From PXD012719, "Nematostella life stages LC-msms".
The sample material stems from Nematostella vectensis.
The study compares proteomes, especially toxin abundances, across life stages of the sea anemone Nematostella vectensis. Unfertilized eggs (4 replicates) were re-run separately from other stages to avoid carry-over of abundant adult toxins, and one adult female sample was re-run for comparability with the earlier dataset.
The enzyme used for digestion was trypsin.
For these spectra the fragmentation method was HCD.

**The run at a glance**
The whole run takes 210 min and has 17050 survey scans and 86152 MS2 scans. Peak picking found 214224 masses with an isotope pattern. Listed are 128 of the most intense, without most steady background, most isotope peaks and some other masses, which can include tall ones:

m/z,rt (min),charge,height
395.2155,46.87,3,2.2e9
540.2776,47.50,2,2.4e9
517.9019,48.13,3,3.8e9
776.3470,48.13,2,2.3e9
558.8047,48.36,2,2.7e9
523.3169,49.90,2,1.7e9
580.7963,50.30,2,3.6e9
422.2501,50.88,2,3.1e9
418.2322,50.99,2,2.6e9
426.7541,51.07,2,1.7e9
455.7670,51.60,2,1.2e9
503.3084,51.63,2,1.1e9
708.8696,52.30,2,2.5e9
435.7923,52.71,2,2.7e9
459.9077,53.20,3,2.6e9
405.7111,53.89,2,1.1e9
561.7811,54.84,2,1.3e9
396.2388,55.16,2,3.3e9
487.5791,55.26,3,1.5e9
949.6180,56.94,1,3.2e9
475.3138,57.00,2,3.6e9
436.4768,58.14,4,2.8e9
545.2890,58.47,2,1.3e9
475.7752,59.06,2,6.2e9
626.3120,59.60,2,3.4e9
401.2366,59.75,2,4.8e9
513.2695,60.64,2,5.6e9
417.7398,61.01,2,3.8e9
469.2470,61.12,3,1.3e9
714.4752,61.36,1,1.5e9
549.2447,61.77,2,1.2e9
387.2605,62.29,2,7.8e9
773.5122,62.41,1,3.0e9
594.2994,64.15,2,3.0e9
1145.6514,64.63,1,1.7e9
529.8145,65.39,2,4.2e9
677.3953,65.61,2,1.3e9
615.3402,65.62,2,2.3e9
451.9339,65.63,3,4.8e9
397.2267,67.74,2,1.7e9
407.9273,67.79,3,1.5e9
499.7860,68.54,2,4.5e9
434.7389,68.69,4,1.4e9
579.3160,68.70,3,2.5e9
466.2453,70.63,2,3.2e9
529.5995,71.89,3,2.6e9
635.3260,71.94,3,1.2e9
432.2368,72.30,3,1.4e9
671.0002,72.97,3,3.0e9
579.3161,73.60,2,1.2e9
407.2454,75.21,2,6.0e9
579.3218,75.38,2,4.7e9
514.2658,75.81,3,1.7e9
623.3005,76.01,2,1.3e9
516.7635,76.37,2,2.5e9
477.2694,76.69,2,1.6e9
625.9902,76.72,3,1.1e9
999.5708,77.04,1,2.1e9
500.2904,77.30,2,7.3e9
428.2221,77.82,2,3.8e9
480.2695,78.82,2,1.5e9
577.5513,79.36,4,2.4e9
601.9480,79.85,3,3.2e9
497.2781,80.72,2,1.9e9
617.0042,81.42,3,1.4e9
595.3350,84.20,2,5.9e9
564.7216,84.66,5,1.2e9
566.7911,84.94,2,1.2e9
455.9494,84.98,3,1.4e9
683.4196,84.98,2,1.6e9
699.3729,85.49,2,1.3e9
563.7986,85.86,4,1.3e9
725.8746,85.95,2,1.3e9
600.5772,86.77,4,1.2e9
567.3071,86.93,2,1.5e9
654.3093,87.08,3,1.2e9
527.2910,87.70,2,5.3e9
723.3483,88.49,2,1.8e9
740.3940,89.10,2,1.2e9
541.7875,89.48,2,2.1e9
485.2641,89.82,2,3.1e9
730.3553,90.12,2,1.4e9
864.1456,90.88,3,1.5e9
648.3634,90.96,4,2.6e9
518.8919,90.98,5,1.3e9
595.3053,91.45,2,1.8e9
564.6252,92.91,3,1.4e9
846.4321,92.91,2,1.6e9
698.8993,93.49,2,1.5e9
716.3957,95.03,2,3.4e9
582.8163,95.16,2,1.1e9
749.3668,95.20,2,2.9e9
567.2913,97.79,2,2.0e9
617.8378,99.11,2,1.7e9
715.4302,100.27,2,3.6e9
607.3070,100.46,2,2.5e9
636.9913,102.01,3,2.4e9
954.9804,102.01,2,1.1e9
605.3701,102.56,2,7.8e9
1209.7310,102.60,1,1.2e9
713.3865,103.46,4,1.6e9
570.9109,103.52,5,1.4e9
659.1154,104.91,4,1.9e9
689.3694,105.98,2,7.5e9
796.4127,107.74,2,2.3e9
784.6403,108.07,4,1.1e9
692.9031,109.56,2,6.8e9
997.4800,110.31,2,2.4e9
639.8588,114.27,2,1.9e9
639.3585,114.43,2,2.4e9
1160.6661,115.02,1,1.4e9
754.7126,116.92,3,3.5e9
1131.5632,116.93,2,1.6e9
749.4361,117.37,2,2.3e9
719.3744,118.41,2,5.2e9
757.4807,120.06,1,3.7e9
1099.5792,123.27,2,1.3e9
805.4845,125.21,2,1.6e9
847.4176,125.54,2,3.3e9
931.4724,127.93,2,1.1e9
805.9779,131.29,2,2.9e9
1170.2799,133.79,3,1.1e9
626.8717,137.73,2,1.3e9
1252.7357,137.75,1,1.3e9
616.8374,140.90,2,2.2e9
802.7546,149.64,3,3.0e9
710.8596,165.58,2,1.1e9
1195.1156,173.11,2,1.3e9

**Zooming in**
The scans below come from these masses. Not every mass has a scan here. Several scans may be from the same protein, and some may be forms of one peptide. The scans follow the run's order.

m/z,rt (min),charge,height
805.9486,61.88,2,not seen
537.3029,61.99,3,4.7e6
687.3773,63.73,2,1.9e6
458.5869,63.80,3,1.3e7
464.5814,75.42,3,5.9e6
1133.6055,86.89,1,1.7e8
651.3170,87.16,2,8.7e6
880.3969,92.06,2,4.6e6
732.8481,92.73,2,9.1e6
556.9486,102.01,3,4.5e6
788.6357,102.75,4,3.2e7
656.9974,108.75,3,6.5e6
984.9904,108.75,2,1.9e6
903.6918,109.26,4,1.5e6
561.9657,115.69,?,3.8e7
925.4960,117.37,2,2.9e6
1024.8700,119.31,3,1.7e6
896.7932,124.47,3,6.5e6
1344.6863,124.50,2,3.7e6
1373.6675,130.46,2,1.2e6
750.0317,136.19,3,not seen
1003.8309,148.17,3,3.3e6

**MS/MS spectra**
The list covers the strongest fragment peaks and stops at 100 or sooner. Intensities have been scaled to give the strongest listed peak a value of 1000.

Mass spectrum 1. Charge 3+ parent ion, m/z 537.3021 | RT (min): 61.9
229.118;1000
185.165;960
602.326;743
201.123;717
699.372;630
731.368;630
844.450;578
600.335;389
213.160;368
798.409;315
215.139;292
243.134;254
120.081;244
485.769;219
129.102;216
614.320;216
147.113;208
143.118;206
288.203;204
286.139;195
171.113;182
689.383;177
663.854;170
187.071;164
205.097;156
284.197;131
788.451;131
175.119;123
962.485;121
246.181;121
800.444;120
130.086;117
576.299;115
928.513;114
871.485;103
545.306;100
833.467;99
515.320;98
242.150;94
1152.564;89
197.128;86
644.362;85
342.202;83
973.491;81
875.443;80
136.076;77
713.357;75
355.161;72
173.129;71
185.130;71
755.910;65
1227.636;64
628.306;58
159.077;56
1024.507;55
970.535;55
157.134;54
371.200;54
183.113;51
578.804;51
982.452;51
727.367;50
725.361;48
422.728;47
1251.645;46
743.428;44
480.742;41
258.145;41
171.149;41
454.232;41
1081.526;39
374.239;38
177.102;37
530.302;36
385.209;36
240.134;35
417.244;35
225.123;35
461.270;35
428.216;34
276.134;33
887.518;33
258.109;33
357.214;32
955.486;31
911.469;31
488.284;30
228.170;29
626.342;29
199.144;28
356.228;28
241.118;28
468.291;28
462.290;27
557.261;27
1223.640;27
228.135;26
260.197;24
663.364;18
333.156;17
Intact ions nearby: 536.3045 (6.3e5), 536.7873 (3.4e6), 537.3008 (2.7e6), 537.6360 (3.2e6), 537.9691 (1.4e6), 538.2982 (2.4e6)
Candidate peptides:
1) VIAVAADVRDPEQVK (very high)
Protein: 2,4-dienoyl-CoA reductase, mitochondrial (NEMVEDRAFT_v1g235656, A7SLI5)
Peaks accounted for:
185.165,a2
699.372,y13(2+)
600.335,y5
213.160,b2
485.769,y8(2+)
129.102,y1-18
614.320,y11(2+)
147.113,y1
286.139,internal-ADV
663.854,y12(2+)
284.197,b3
246.181,y2
130.086,y1-17
545.306,b11-18(2+)
242.150,internal-AVA
355.161,internal-PEQ
755.910,y14(2+)
1227.636,y11
970.535,y8
578.804,y10(2+)
454.232,internal-PEQV
374.239,y3
258.109,internal-AAD
357.214,y3-17
228.170,y2-18
356.228,y3-18

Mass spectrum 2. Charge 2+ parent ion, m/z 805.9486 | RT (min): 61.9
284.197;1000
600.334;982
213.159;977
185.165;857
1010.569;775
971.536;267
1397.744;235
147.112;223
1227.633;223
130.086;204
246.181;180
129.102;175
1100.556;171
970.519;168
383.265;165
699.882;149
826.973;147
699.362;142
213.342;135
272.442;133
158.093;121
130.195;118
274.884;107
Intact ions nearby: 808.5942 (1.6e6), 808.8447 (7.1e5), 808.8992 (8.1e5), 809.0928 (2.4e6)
Candidate peptides:
1) VIAVAADVRDPEQVK as its M+1 isotope (very high)
Protein: 2,4-dienoyl-CoA reductase, mitochondrial (NEMVEDRAFT_v1g235656, A7SLI5)
Peaks accounted for:
284.197,b3
600.334,y5
213.159,b2
185.165,a2
1010.569,b10
1397.744,y13
147.112,y1
1227.633,y11
130.086,y1-17
246.181,y2
129.102,y1-18
383.265,b4

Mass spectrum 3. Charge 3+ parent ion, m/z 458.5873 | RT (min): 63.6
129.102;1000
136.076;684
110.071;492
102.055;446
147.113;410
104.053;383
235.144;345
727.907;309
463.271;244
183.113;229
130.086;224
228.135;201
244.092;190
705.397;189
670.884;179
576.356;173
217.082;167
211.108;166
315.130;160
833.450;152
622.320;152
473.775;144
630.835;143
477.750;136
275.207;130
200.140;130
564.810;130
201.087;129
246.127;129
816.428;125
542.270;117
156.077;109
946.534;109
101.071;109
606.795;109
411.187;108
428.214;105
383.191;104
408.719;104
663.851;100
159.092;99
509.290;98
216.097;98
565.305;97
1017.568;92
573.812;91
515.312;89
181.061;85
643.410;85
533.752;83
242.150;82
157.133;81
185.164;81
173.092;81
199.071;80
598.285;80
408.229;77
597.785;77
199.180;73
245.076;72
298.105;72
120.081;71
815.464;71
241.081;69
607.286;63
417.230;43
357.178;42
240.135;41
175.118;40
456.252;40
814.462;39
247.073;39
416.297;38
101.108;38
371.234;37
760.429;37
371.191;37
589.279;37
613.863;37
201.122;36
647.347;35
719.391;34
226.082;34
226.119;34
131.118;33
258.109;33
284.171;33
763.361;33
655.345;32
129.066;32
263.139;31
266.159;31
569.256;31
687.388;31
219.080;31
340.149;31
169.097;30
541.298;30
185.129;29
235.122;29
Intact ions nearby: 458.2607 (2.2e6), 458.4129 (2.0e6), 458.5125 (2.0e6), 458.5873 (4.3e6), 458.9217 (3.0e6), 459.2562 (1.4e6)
Candidate peptides:
1) LNEALQELGMKK (very high)
Protein: Serpin domain-containing protein (NEMVEDRAFT_v1g122048, A7SKW7)
Peaks accounted for:
129.102,y1-18
102.055,E immonium
147.113,y1
104.053,M immonium
463.271,y4
130.086,y1-17
228.135,b2
705.397,y6
576.356,y5
211.108,b2-17
315.130,internal-NEA
833.450,y7
622.320,y11-17(2+)
473.775,y8(2+)
630.835,y11(2+)
275.207,y2
200.140,a2
564.810,y10-18(2+)
816.428,y7-17
946.534,y8
101.071,Q immonium
411.187,b4-17
428.214,b4
408.719,y7-17(2+)
509.290,y9(2+)
565.305,y10-17(2+)
1017.568,y9
573.812,y10(2+)
408.229,y7-18(2+)
417.230,y7(2+)
357.178,b3
101.108,K immonium
371.191,internal-LQE
687.388,y6-18
340.149,b3-17
541.298,b5

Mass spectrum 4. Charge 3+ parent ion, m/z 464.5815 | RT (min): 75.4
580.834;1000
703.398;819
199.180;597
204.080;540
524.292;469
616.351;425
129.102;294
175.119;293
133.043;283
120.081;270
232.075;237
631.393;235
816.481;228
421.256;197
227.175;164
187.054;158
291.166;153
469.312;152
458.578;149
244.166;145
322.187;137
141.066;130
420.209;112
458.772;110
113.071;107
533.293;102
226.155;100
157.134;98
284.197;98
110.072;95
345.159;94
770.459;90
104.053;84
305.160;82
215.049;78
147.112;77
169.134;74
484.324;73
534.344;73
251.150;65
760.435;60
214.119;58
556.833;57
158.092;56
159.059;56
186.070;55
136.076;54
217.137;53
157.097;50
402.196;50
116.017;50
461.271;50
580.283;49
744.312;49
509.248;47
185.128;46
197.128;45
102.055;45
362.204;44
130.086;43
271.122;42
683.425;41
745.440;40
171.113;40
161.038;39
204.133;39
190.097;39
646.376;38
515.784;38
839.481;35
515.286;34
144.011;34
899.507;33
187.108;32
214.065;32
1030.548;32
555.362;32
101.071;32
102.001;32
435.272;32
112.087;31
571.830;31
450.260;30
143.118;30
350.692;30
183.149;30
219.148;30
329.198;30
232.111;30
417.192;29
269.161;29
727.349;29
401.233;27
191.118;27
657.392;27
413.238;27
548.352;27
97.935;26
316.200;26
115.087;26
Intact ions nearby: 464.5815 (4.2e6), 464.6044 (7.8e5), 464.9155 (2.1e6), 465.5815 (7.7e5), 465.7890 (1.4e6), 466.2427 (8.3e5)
Candidate peptides:
1) C[Carbamidomethyl]AIMREPLVFR (very high)
Protein: Serpin domain-containing protein (NEMVEDRAFT_v1g122048, A7SKW7)
Peaks accounted for:
580.834,y9(2+)
204.080,a2
524.292,y8(2+)
616.351,y10(2+)
175.119,y1
133.043,a1
120.081,F immonium
232.075,b2
631.393,y5
421.256,y3
458.578,p-18(3+)
322.187,y2
458.772,y7(2+)
157.134,internal-AI-28
345.159,b3
104.053,M immonium
305.160,y2-17
534.344,y4
760.435,y6
158.092,y1-17
744.312,b6-17
185.128,internal-AI
102.055,E immonium
515.784,y8-17(2+)
515.286,y8-18(2+)
899.507,y7-17
214.065,b2-18
1030.548,y8-17
112.087,R-17 immonium
571.830,y9-18(2+)
450.260,y7-17(2+)
417.192,internal-MRE
401.233,internal-IMR
316.200,y5(2+)

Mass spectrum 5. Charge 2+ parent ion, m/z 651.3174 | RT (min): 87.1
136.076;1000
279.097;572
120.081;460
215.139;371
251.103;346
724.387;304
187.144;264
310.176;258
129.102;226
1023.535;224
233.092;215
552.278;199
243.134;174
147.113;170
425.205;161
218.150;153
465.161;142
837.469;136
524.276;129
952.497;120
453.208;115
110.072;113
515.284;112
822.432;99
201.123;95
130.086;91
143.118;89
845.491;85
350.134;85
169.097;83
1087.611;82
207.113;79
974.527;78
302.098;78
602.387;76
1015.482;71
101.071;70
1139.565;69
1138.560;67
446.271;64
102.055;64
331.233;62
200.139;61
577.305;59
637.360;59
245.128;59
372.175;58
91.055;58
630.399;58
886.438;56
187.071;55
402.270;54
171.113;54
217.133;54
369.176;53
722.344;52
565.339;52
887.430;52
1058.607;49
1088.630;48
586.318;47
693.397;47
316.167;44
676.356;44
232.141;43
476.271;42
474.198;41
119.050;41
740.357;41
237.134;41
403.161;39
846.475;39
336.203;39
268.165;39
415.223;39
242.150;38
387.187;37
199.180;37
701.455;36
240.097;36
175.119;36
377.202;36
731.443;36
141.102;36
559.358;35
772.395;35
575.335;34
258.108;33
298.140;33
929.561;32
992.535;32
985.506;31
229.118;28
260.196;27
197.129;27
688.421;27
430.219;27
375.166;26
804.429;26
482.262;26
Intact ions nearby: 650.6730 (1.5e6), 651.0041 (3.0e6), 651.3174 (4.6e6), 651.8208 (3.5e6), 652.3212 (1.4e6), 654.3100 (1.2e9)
Candidate peptides:
1) YDADISLVDYK (very high)
Protein: Serpin domain-containing protein (NEMVEDRAFT_v1g122048, A7SKW7)
Peaks accounted for:
136.076,Y immonium
279.097,b2
251.103,a2
724.387,y6
310.176,y2
129.102,y1-18
1023.535,y9
147.113,y1
425.205,y3
465.161,b4
837.469,y7
524.276,y4
952.497,y8
130.086,y1-17
350.134,b3
302.098,internal-DAD
1139.565,y10 iso1
1138.560,y10
637.360,y5
387.187,internal-ADIS

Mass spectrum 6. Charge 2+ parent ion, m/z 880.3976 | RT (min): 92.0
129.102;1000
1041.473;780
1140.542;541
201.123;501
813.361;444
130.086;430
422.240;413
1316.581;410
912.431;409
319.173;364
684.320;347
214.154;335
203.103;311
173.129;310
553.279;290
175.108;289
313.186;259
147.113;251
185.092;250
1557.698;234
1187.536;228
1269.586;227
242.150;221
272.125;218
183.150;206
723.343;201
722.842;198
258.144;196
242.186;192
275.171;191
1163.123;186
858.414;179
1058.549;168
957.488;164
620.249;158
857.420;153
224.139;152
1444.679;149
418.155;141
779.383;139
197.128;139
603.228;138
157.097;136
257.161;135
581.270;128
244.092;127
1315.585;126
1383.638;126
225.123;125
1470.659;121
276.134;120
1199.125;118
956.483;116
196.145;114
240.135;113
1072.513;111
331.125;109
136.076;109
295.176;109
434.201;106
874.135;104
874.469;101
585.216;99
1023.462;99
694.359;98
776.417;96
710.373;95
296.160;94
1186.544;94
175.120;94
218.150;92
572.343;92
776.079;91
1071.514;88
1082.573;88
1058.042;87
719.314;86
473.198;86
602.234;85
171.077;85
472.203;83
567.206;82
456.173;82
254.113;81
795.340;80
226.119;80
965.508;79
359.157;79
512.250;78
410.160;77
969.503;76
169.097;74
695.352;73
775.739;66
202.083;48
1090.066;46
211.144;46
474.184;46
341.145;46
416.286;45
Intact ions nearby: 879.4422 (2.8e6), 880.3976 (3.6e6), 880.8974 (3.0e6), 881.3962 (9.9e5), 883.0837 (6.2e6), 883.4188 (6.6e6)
Candidate peptides:
1) TTSSNEVEVEMMFQK (very high)
Protein: Serpin domain-containing protein (NEMVEDRAFT_v1g122048, A7SKW7)
Peaks accounted for:
129.102,y1-18
1041.473,y8
1140.542,y9
813.361,y6
130.086,y1-17
422.240,y3
912.431,y7
684.320,y5
203.103,b2
553.279,y4
175.108,a2
147.113,y1
185.092,b2-18
1557.698,y13
1269.586,y10
272.125,b3-18
258.144,y2-17
275.171,y2
620.249,b6
418.155,internal-SSNE
603.228,b6-17
257.161,y2-18
1383.638,y11
1470.659,y12
331.125,internal-SNE
1023.462,y8-18
719.314,b7
473.198,b5-18
472.203,internal-NEVE
359.157,b4-18
474.184,b5-17

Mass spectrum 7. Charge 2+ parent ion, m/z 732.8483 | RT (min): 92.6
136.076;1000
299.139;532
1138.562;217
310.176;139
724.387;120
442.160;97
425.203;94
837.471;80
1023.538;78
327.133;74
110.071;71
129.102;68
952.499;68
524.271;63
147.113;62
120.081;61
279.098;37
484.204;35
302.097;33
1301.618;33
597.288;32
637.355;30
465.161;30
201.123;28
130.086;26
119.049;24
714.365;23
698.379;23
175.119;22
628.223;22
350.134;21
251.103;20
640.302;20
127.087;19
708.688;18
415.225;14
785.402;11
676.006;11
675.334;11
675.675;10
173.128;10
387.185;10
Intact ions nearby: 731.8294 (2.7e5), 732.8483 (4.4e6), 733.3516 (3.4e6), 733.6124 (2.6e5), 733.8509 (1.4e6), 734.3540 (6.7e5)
Compared with scan 5, this peptide measures about 163.06 Da heavier. The peaks in common include that scan's y3, y4, y5, y6, y7, y8, y9 and y10. Moved by the same mass: that scan's b2 to 442.160 (b3 here), b4 to 628.223 (b5 here).
Candidate peptides:
1) YYDADISLVDYK (very high)
Protein: Serpin domain-containing protein (NEMVEDRAFT_v1g122048, A7SKW7)
Peaks accounted for:
136.076,Y immonium
299.139,a2
1138.562,y10
310.176,y2
724.387,y6
442.160,b3
425.203,y3
837.471,y7
1023.538,y9
327.133,b2
129.102,y1-18
952.499,y8
524.271,y4
147.113,y1
279.098,internal-YD
302.097,internal-DAD
1301.618,y11
637.355,y5
465.161,internal-YDAD
201.123,internal-IS
130.086,y1-17
628.223,b5
350.134,internal-YDA
251.103,internal-YD-28
173.128,internal-IS-28
387.185,internal-ADIS

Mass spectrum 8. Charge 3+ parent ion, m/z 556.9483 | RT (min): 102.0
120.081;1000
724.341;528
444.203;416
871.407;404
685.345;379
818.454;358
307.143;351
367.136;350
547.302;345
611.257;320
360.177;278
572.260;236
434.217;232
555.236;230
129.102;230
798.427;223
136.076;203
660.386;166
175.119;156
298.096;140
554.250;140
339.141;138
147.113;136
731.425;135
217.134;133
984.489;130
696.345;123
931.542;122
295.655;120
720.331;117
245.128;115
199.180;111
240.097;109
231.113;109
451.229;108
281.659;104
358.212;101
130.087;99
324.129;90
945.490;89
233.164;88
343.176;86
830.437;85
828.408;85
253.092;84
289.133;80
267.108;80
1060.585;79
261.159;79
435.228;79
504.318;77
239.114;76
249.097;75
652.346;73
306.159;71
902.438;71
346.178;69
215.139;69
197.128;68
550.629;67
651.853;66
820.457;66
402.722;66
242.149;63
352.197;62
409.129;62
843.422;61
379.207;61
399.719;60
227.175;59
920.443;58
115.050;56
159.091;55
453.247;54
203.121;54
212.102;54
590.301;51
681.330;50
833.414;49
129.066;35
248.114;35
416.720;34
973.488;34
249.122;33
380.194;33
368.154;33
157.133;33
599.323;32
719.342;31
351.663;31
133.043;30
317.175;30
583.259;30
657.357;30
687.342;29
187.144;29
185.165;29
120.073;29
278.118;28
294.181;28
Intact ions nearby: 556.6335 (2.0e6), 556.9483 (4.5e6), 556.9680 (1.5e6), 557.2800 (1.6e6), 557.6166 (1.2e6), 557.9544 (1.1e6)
Candidate peptides:
1) [Carbamyl]-ADHPFLFLIQHC[Carbamidomethyl]K (high)
Protein: Serpin domain-containing protein (NEMVEDRAFT_v1g122048, A7SKW7)
Peaks accounted for:
120.081,F immonium
724.341,b6
444.203,y3
871.407,b7
685.345,y5
307.143,y2
367.136,b3
611.257,b5
572.260,y4
555.236,y4-17
129.102,y1-18
798.427,y6
298.096,internal-HC[Carbamidomethyl]
554.250,y4-18
339.141,a3
147.113,y1
217.134,internal-PF-28
984.489,b8
696.345,a6
245.128,internal-PF
199.180,internal-LI-28
358.212,internal-PFL
130.087,y1-17
945.490,y7
233.164,internal-FL-28
343.176,y5(2+)
253.092,internal-DH
289.133,y2-18
261.159,internal-FL
651.853,y10(2+)
242.149,internal-IQ
379.207,internal-IQH
399.719,y6(2+)
227.175,internal-LI
115.050,b1
133.043,C(cam) immonium
583.259,a5
278.118,y4-17(2+)

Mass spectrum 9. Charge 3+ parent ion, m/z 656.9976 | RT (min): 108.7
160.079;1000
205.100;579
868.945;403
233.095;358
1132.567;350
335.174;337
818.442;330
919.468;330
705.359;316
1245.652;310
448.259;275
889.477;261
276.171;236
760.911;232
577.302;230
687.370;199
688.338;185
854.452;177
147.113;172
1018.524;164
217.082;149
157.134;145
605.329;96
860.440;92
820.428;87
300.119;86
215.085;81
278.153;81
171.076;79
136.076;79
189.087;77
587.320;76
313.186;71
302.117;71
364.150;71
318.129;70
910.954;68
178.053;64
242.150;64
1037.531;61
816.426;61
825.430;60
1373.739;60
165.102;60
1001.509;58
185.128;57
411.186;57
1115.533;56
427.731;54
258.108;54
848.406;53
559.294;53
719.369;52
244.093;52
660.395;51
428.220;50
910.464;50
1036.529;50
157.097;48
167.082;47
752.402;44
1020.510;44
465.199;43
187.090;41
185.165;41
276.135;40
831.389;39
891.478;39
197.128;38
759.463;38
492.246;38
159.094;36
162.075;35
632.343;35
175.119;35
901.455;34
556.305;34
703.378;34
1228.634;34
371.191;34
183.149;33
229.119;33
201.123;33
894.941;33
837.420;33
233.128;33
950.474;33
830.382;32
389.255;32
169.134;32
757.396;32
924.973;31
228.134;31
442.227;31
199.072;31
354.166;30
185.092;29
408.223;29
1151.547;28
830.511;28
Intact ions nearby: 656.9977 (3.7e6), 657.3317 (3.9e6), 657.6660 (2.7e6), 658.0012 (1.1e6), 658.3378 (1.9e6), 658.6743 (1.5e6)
Candidate peptides:
1) MTSEFKLNEALQELGMK (very high)
Protein: Serpin domain-containing protein (NEMVEDRAFT_v1g122048, A7SKW7)
Peaks accounted for:
205.100,a2
868.945,y15(2+)
233.095,b2
1132.567,y10
335.174,y3
818.442,y7
919.468,y16(2+)
705.359,y6
1245.652,y11
448.259,y4
889.477,y8
276.171,internal-FK
760.911,y13(2+)
577.302,y5
687.370,y12(2+)
688.338,y6-17
147.113,y1
1018.524,y9
217.082,internal-SE
157.134,internal-AL-28
860.440,y15-17(2+)
300.119,internal-TSE-18
215.085,b2-18
278.153,y2
171.076,internal-TS-18
189.087,internal-TS
313.186,internal-ALQ
302.117,b3-18
364.150,internal-SEF
318.129,internal-TSE
910.954,y16-17(2+)
242.150,internal-LQ
816.426,y14-18(2+)
825.430,y14(2+)
1373.739,y12
185.128,internal-AL
1115.533,y10-17
258.108,internal-QE
559.294,y5-18
244.093,internal-NE
910.464,y16-18(2+)
752.402,y13-17(2+)
465.199,internal-TSEF
492.246,internal-SEFK
1228.634,y11-17
371.191,internal-LQE
837.420,b7
389.255,internal-FKL
228.134,internal-LN
442.227,internal-EALQ
199.072,internal-SE-18
1151.547,b10

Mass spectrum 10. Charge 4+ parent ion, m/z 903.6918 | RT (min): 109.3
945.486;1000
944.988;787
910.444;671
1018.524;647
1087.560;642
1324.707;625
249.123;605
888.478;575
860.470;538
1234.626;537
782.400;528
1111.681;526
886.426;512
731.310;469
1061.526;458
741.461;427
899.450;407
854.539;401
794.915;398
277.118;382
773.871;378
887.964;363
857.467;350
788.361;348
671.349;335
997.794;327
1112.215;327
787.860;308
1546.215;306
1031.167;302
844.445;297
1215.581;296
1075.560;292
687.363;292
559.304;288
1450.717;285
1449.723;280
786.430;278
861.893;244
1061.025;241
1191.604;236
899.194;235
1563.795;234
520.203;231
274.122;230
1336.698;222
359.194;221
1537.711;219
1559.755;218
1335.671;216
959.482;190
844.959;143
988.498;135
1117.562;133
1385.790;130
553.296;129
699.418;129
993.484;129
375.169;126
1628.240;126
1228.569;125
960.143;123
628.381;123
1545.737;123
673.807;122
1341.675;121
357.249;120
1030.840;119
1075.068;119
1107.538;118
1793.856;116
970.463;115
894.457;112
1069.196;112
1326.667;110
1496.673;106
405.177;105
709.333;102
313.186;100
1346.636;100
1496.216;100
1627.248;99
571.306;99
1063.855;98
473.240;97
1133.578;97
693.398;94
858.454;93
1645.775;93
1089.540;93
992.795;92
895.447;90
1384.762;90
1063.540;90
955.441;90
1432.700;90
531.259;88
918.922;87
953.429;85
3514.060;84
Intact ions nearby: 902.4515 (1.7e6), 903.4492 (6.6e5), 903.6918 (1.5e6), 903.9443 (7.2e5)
Candidate peptides:
1) FEQDLTHDKMTDIFNSVSSQRPADVEVYIPK as its M+2 isotope (moderate)
2) FEQDLTHDKMTDIFN[Deamidated]SVSSQRPADVEVYIPK as its M+1 isotope (very low)
Either deamidation, or the instrument picked a heavier isotope.
Protein: Serpin domain-containing protein (NEMVEDRAFT_v1g122048, A7SKW7)
Peaks accounted for, assuming the first:
945.486,y8-17
944.988,y17(2+)
1018.524,y18(2+)
249.123,a2
731.310,b12(2+)
794.915,y14(2+)
277.118,b2
887.964,y16(2+)
788.361,b13(2+) iso1
997.794,b26(3+)
787.860,b13(2+)
844.445,y15(2+)
1075.560,y19(2+) iso1
520.203,b4
959.482,y25(3+)
375.169,internal-DKM
1545.737,b27(2+)
673.807,b11(2+)
357.249,y3
1075.068,y19(2+)
1069.196,y28(3+)
405.177,b3
1496.216,b26(2+)
1627.248,b28(2+)
953.429,b16-17(2+)

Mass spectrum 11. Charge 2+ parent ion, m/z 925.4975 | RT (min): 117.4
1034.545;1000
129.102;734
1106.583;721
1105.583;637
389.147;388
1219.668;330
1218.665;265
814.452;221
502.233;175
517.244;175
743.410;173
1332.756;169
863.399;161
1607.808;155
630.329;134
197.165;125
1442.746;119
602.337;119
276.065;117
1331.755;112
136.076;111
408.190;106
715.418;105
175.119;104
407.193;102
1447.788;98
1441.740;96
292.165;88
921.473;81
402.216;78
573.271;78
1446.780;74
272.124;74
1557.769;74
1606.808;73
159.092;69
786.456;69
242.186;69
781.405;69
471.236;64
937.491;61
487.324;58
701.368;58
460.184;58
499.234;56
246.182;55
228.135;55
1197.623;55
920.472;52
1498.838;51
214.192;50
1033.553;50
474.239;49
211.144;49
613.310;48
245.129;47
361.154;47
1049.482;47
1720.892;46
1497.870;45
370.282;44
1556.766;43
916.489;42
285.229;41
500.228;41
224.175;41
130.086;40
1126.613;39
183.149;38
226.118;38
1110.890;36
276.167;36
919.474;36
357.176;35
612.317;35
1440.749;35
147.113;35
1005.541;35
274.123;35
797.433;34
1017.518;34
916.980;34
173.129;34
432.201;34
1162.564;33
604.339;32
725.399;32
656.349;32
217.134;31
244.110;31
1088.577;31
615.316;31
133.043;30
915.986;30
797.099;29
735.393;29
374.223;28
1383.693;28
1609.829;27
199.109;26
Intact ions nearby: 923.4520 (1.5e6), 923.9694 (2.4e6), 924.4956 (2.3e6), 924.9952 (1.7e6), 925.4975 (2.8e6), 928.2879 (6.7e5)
Candidate peptides:
1) KIC[Carbamidomethyl]DLIAPGVFNMLTR as its M+2 isotope (very high)
Protein: Serpin domain-containing protein (NEMVEDRAFT_v1g122048, A7SKW7)
Peaks accounted for:
1034.545,y9
1106.583,y10 iso1
1105.583,y10
389.147,internal-IC[Carbamidomethyl]D
1219.668,y11 iso1
1218.665,y11
814.452,b7
502.233,internal-IC[Carbamidomethyl]DL
517.244,b4
743.410,b6
1332.756,y12 iso1
1607.808,y14 iso1
630.329,b5
1442.746,b13-18 iso1
602.337,a5
276.065,internal-C[Carbamidomethyl]D
1331.755,y12
715.418,a6
175.119,y1
1447.788,y13 iso1
1441.740,b13-18
921.473,y8-17 iso1
402.216,b3
1446.780,y13
1606.808,y14
786.456,a7
242.186,b2
781.405,y6
937.491,y8
499.234,b4-18
1197.623,b11-17
920.472,y8-17
214.192,a2
613.310,b5-17
916.489,p-17(2+) iso1
224.175,b2-18
226.118,internal-APG
276.167,y2
919.474,y8-18
612.317,b5-18
274.123,internal-IC[Carbamidomethyl]
1017.518,y9-17
725.399,b6-18
656.349,b12-17(2+)
133.043,C(cam) immonium
915.986,p-17(2+)
374.223,a3

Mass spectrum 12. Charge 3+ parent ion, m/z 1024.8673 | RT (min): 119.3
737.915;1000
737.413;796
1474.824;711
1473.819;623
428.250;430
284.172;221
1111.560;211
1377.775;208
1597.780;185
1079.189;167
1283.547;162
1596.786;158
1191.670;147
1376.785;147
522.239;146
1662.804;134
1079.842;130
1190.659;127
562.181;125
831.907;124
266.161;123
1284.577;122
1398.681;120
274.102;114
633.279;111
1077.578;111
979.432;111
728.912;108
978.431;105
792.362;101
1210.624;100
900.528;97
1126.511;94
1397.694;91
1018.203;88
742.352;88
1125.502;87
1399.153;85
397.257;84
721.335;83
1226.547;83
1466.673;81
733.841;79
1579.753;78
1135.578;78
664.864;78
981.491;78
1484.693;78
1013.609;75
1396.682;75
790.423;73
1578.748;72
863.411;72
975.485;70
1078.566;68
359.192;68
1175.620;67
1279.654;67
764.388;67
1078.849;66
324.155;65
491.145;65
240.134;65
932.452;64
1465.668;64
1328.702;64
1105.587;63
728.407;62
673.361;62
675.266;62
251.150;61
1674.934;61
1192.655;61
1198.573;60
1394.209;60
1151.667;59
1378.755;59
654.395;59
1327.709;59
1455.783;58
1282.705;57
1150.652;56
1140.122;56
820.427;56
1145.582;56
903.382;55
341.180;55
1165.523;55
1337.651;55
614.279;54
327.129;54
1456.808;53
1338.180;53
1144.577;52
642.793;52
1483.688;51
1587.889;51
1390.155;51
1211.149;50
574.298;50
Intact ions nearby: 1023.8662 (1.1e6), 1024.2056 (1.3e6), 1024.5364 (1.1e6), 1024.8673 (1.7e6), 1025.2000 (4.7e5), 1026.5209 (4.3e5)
Candidate peptides:
1) KMFDQAAADFTGISLPPEHLFVSAVLHK as its M+3 isotope (very high)
Protein: Serpin domain-containing protein (NEMVEDRAFT_v1g122048, A7SKW7)
Peaks accounted for:
737.915,y13(2+) iso1
737.413,y13(2+)
1474.824,y13 iso1
1473.819,y13
284.172,y2
1597.780,b15 iso1
1596.786,b15
1376.785,y12
522.239,b4
266.161,y2-18
633.279,b5-17
979.432,b9 iso1
728.912,y13-17(2+)
978.431,b9
792.362,b7
900.528,y8
1126.511,b10 iso1
1397.694,b13 iso1
1018.203,p-17(3+)
742.352,b14(2+)
1125.502,b10
397.257,y3
721.335,b6
1226.547,b11
1466.673,b14-17
733.841,b14-17(2+)
1579.753,b15-17
1484.693,b14 iso1
1013.609,y9
1396.682,b13
1578.748,b15-18
863.411,b8
359.192,internal-TGIS
324.155,internal-PPE
1465.668,b14-18
728.407,y13-18(2+)
654.395,y6
1455.783,y13-18
1150.652,y10
1456.808,y13-17
1483.688,b14
574.298,internal-PPEHL

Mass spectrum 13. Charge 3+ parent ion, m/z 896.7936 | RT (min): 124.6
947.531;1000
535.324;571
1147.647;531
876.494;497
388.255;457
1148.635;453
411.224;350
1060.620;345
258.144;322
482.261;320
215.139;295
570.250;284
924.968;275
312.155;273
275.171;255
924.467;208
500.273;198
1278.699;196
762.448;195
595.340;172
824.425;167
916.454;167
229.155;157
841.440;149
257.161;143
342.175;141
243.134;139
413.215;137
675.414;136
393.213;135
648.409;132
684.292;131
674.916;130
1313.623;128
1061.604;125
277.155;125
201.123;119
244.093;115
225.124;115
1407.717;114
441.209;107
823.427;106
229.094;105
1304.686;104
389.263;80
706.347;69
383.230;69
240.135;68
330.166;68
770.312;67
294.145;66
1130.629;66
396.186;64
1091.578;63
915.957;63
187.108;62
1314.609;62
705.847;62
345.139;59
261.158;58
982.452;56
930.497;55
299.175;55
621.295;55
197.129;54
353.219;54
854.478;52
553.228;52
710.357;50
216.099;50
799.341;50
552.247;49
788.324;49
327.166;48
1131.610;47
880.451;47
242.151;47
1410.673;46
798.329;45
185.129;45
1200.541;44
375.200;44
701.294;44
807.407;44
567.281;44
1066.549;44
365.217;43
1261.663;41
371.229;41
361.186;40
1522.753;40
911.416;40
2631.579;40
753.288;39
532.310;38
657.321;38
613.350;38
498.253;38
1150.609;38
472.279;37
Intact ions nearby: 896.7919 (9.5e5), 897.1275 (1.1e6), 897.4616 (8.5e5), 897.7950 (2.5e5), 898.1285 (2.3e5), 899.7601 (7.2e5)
Candidate peptides:
1) ELSVALNNPGATNEMSIANNLFLQK (very high)
Protein: Serpin domain-containing protein (NEMVEDRAFT_v1g122048, A7SKW7)
Peaks accounted for:
947.531,y8
535.324,y4
1147.647,y10
876.494,y7
388.255,y3
411.224,b4-18
1060.620,y9
258.144,y2-17
482.261,b5-18
215.139,a2
570.250,internal-PGATNE
924.968,y17(2+) iso1
312.155,b3-18
275.171,y2
924.467,y17(2+)
500.273,b5
1278.699,y11
762.448,y6
595.340,b6-18
824.425,b8-17
841.440,b8
257.161,y2-18
342.175,internal-LNN
243.134,b2
413.215,internal-ALNN
648.409,y5
201.123,internal-LS
244.093,internal-NE
225.124,b2-18
1407.717,y12
441.209,internal-PGATN
823.427,b8-18
229.094,internal-NN
330.166,b3
1130.629,y10-17
915.957,y17-17(2+)
187.108,internal-SV
345.139,internal-TNE
261.158,internal-LF
930.497,y8-17
216.099,internal-TN
327.166,internal-PGAT
242.151,internal-LQ
1410.673,b14
185.129,internal-AL
375.200,internal-NLF
1066.549,b11
1261.663,y11-17
371.229,y3-17
613.350,b6
472.279,a5

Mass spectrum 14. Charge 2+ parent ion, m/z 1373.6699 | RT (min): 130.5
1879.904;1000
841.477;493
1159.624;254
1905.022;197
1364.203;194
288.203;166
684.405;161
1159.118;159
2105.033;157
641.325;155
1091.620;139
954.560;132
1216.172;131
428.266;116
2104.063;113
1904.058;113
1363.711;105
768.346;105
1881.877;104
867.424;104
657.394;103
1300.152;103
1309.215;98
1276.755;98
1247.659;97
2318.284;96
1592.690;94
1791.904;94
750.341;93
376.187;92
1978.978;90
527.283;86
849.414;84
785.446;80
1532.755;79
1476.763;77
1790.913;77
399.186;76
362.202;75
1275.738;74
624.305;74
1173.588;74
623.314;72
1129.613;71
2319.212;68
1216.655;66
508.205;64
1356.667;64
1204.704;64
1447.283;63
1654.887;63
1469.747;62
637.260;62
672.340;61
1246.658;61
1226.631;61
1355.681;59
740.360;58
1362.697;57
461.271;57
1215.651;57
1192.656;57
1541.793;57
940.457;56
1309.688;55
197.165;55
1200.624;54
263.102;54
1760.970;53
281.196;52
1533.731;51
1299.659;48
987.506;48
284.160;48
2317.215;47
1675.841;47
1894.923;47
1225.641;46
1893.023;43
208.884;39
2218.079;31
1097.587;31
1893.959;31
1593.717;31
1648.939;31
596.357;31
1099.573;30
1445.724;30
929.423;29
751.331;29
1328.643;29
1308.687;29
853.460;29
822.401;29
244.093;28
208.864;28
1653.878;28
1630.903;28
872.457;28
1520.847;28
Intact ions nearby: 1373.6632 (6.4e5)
Candidate peptides:
1) TYQDFLVPSYSGGMAGGMVTPIADIR (high)
Protein: Class II aldolase/adducin N-terminal domain-containing protein (NEMVEDRAFT_v1g99928, A7S0I1)
Peaks accounted for:
1879.904,y19
288.203,y2
684.405,y6
867.424,b7
750.341,b6-18
376.187,internal-DFL
1978.978,y20
849.414,b7-18
785.446,y7
1532.755,y16
1129.613,y11
508.205,b4
637.260,b5-18
940.457,y19(2+)
284.160,internal-VPS
1445.724,y15
751.331,b6-17

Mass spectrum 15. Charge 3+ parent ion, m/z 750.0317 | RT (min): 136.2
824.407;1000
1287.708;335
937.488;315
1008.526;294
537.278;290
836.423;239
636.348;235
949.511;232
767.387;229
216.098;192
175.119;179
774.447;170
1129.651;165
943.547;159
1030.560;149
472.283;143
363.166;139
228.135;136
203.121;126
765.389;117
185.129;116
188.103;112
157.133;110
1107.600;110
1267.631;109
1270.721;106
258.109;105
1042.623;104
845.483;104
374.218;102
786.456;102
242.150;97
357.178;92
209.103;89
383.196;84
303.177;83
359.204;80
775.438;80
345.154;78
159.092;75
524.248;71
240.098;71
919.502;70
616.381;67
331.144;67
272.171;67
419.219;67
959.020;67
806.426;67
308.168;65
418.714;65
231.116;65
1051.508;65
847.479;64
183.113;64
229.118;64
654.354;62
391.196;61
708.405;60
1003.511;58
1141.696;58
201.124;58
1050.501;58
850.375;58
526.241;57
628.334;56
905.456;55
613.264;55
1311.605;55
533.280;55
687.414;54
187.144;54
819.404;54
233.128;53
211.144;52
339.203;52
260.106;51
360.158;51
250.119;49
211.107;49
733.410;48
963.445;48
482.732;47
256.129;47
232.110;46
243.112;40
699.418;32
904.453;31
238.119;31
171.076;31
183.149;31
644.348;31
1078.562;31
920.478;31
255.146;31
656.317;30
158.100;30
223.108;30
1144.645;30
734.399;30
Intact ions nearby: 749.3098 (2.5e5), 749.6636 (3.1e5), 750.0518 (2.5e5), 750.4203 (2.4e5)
Candidate peptides:
1) NTFYSPASIC[Carbamidomethyl]VALGMVYAGAR (very high)
Protein: Serpin domain-containing protein (NEMVEDRAFT_v1g122048, A7SKW7)
Peaks accounted for:
824.407,y8
937.488,y9
1008.526,y10
537.278,y5
636.348,y6
767.387,y7
216.098,b2
175.119,y1
363.166,b3
188.103,a2
1107.600,y11
1267.631,y12
374.218,y4
242.150,internal-ALG
303.177,y3
345.154,b3-18
331.144,internal-C[Carbamidomethyl]VA
391.196,internal-VYAG
850.375,b8-18
613.264,b5
1311.605,b12
256.129,internal-SPA
238.119,internal-SPA-18

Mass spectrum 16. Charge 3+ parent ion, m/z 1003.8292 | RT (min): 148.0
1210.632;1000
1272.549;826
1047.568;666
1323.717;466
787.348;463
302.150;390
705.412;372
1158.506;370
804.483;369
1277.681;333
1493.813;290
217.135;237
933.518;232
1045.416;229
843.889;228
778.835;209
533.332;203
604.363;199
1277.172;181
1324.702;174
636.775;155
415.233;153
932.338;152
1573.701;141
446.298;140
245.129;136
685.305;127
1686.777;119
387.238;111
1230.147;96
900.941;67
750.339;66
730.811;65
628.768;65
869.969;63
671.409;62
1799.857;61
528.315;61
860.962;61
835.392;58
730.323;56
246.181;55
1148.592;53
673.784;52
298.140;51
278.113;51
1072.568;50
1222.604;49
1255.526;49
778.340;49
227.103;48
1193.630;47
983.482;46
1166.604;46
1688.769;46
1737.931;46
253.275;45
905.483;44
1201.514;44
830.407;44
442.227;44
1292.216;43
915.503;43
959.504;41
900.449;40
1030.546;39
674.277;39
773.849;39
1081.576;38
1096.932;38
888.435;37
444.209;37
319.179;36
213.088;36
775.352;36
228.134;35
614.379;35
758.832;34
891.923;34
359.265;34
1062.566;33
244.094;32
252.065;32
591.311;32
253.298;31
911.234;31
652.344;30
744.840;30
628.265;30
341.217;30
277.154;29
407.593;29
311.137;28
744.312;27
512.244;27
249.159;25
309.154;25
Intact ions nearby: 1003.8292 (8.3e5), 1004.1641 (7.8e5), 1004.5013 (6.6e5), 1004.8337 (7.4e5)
Candidate peptides:
1) ASNDEDHYLLNPFGLLYNEVTASSLVK (very high)
Protein: Class II aldolase/adducin N-terminal domain-containing protein (NEMVEDRAFT_v1g99928, A7S0I1)
Peaks accounted for:
1210.632,y11
1272.549,b11
1047.568,y10
1323.717,y12
787.348,b14(2+)
302.150,internal-PFG
705.412,y7
1158.506,b10
804.483,y8
1493.813,y14
217.135,internal-PF-28
933.518,y9
1045.416,b9
843.889,b15(2+)
778.835,b14-17(2+)
533.332,y5
604.363,y6
636.775,b11(2+)
415.233,internal-PFGL
932.338,b8
1573.701,b14
446.298,y4
245.129,internal-PF
685.305,b12(2+)
1686.777,b15
1799.857,b16
528.315,internal-PFGLL
860.962,y16-17(2+)
246.181,y2
278.113,internal-YN
1255.526,b11-17
778.340,b14-18(2+)
1737.931,y16
1030.546,y10-17
444.209,internal-NEVT
228.134,internal-LN
758.832,b13(2+)
891.923,b16-17(2+)
359.265,y3
244.094,internal-NE
628.265,b11-17(2+)
341.217,internal-LLN
277.154,internal-YL
249.159,internal-YL-28

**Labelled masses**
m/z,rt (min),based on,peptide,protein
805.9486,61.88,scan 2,VIAVAADVRDPEQVK as its M+1 isotope,"2,4-dienoyl-CoA reductase, mitochondrial (A7SLI5)"
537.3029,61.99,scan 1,VIAVAADVRDPEQVK,"2,4-dienoyl-CoA reductase, mitochondrial (A7SLI5)"
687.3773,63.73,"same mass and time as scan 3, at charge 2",LNEALQELGMKK,Serpin domain-containing protein (A7SKW7)
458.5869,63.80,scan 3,LNEALQELGMKK,Serpin domain-containing protein (A7SKW7)
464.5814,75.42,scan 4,C[Carbamidomethyl]AIMREPLVFR,Serpin domain-containing protein (A7SKW7)
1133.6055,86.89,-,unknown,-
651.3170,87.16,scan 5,YDADISLVDYK,Serpin domain-containing protein (A7SKW7)
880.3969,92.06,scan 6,TTSSNEVEVEMMFQK,Serpin domain-containing protein (A7SKW7)
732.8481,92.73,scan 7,YYDADISLVDYK,Serpin domain-containing protein (A7SKW7)
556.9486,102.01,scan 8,[Carbamyl]-ADHPFLFLIQHC[Carbamidomethyl]K,Serpin domain-containing protein (A7SKW7)
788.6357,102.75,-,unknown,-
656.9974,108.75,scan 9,MTSEFKLNEALQELGMK,Serpin domain-containing protein (A7SKW7)
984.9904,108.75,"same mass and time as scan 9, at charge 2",MTSEFKLNEALQELGMK,Serpin domain-containing protein (A7SKW7)
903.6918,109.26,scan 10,FEQDLTHDKMTDIFNSVSSQRPADVEVYIPK as its M+2 isotope (uncertain),Serpin domain-containing protein (A7SKW7)
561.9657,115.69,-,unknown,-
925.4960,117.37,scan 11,KIC[Carbamidomethyl]DLIAPGVFNMLTR as its M+2 isotope,Serpin domain-containing protein (A7SKW7)
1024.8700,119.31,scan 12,KMFDQAAADFTGISLPPEHLFVSAVLHK as its M+3 isotope,Serpin domain-containing protein (A7SKW7)
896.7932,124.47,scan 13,ELSVALNNPGATNEMSIANNLFLQK,Serpin domain-containing protein (A7SKW7)
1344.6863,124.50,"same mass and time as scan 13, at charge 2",ELSVALNNPGATNEMSIANNLFLQK,Serpin domain-containing protein (A7SKW7)
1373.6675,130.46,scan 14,TYQDFLVPSYSGGMAGGMVTPIADIR,Class II aldolase/adducin N-terminal domain-containing protein (A7S0I1)
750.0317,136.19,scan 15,NTFYSPASIC[Carbamidomethyl]VALGMVYAGAR,Serpin domain-containing protein (A7SKW7)
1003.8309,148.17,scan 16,ASNDEDHYLLNPFGLLYNEVTASSLVK,Class II aldolase/adducin N-terminal domain-containing protein (A7S0I1)

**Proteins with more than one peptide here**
- Scans 3, 4, 5, 6, 7, 8, 9, 10, 11, 12, 13 and 15: 12 peptides of Serpin domain-containing protein (NEMVEDRAFT_v1g122048, A7SKW7). These scans cover residues 16-36, 65-89, 104-115, 136-151, 180-194, 235-265, 268-312 and 336-359 of its 374 residues.
- Scans 14 and 16: 2 peptides of Class II aldolase/adducin N-terminal domain-containing protein (NEMVEDRAFT_v1g99928, A7S0I1). These scans cover residues 49-74 and 116-142 of its 328 residues.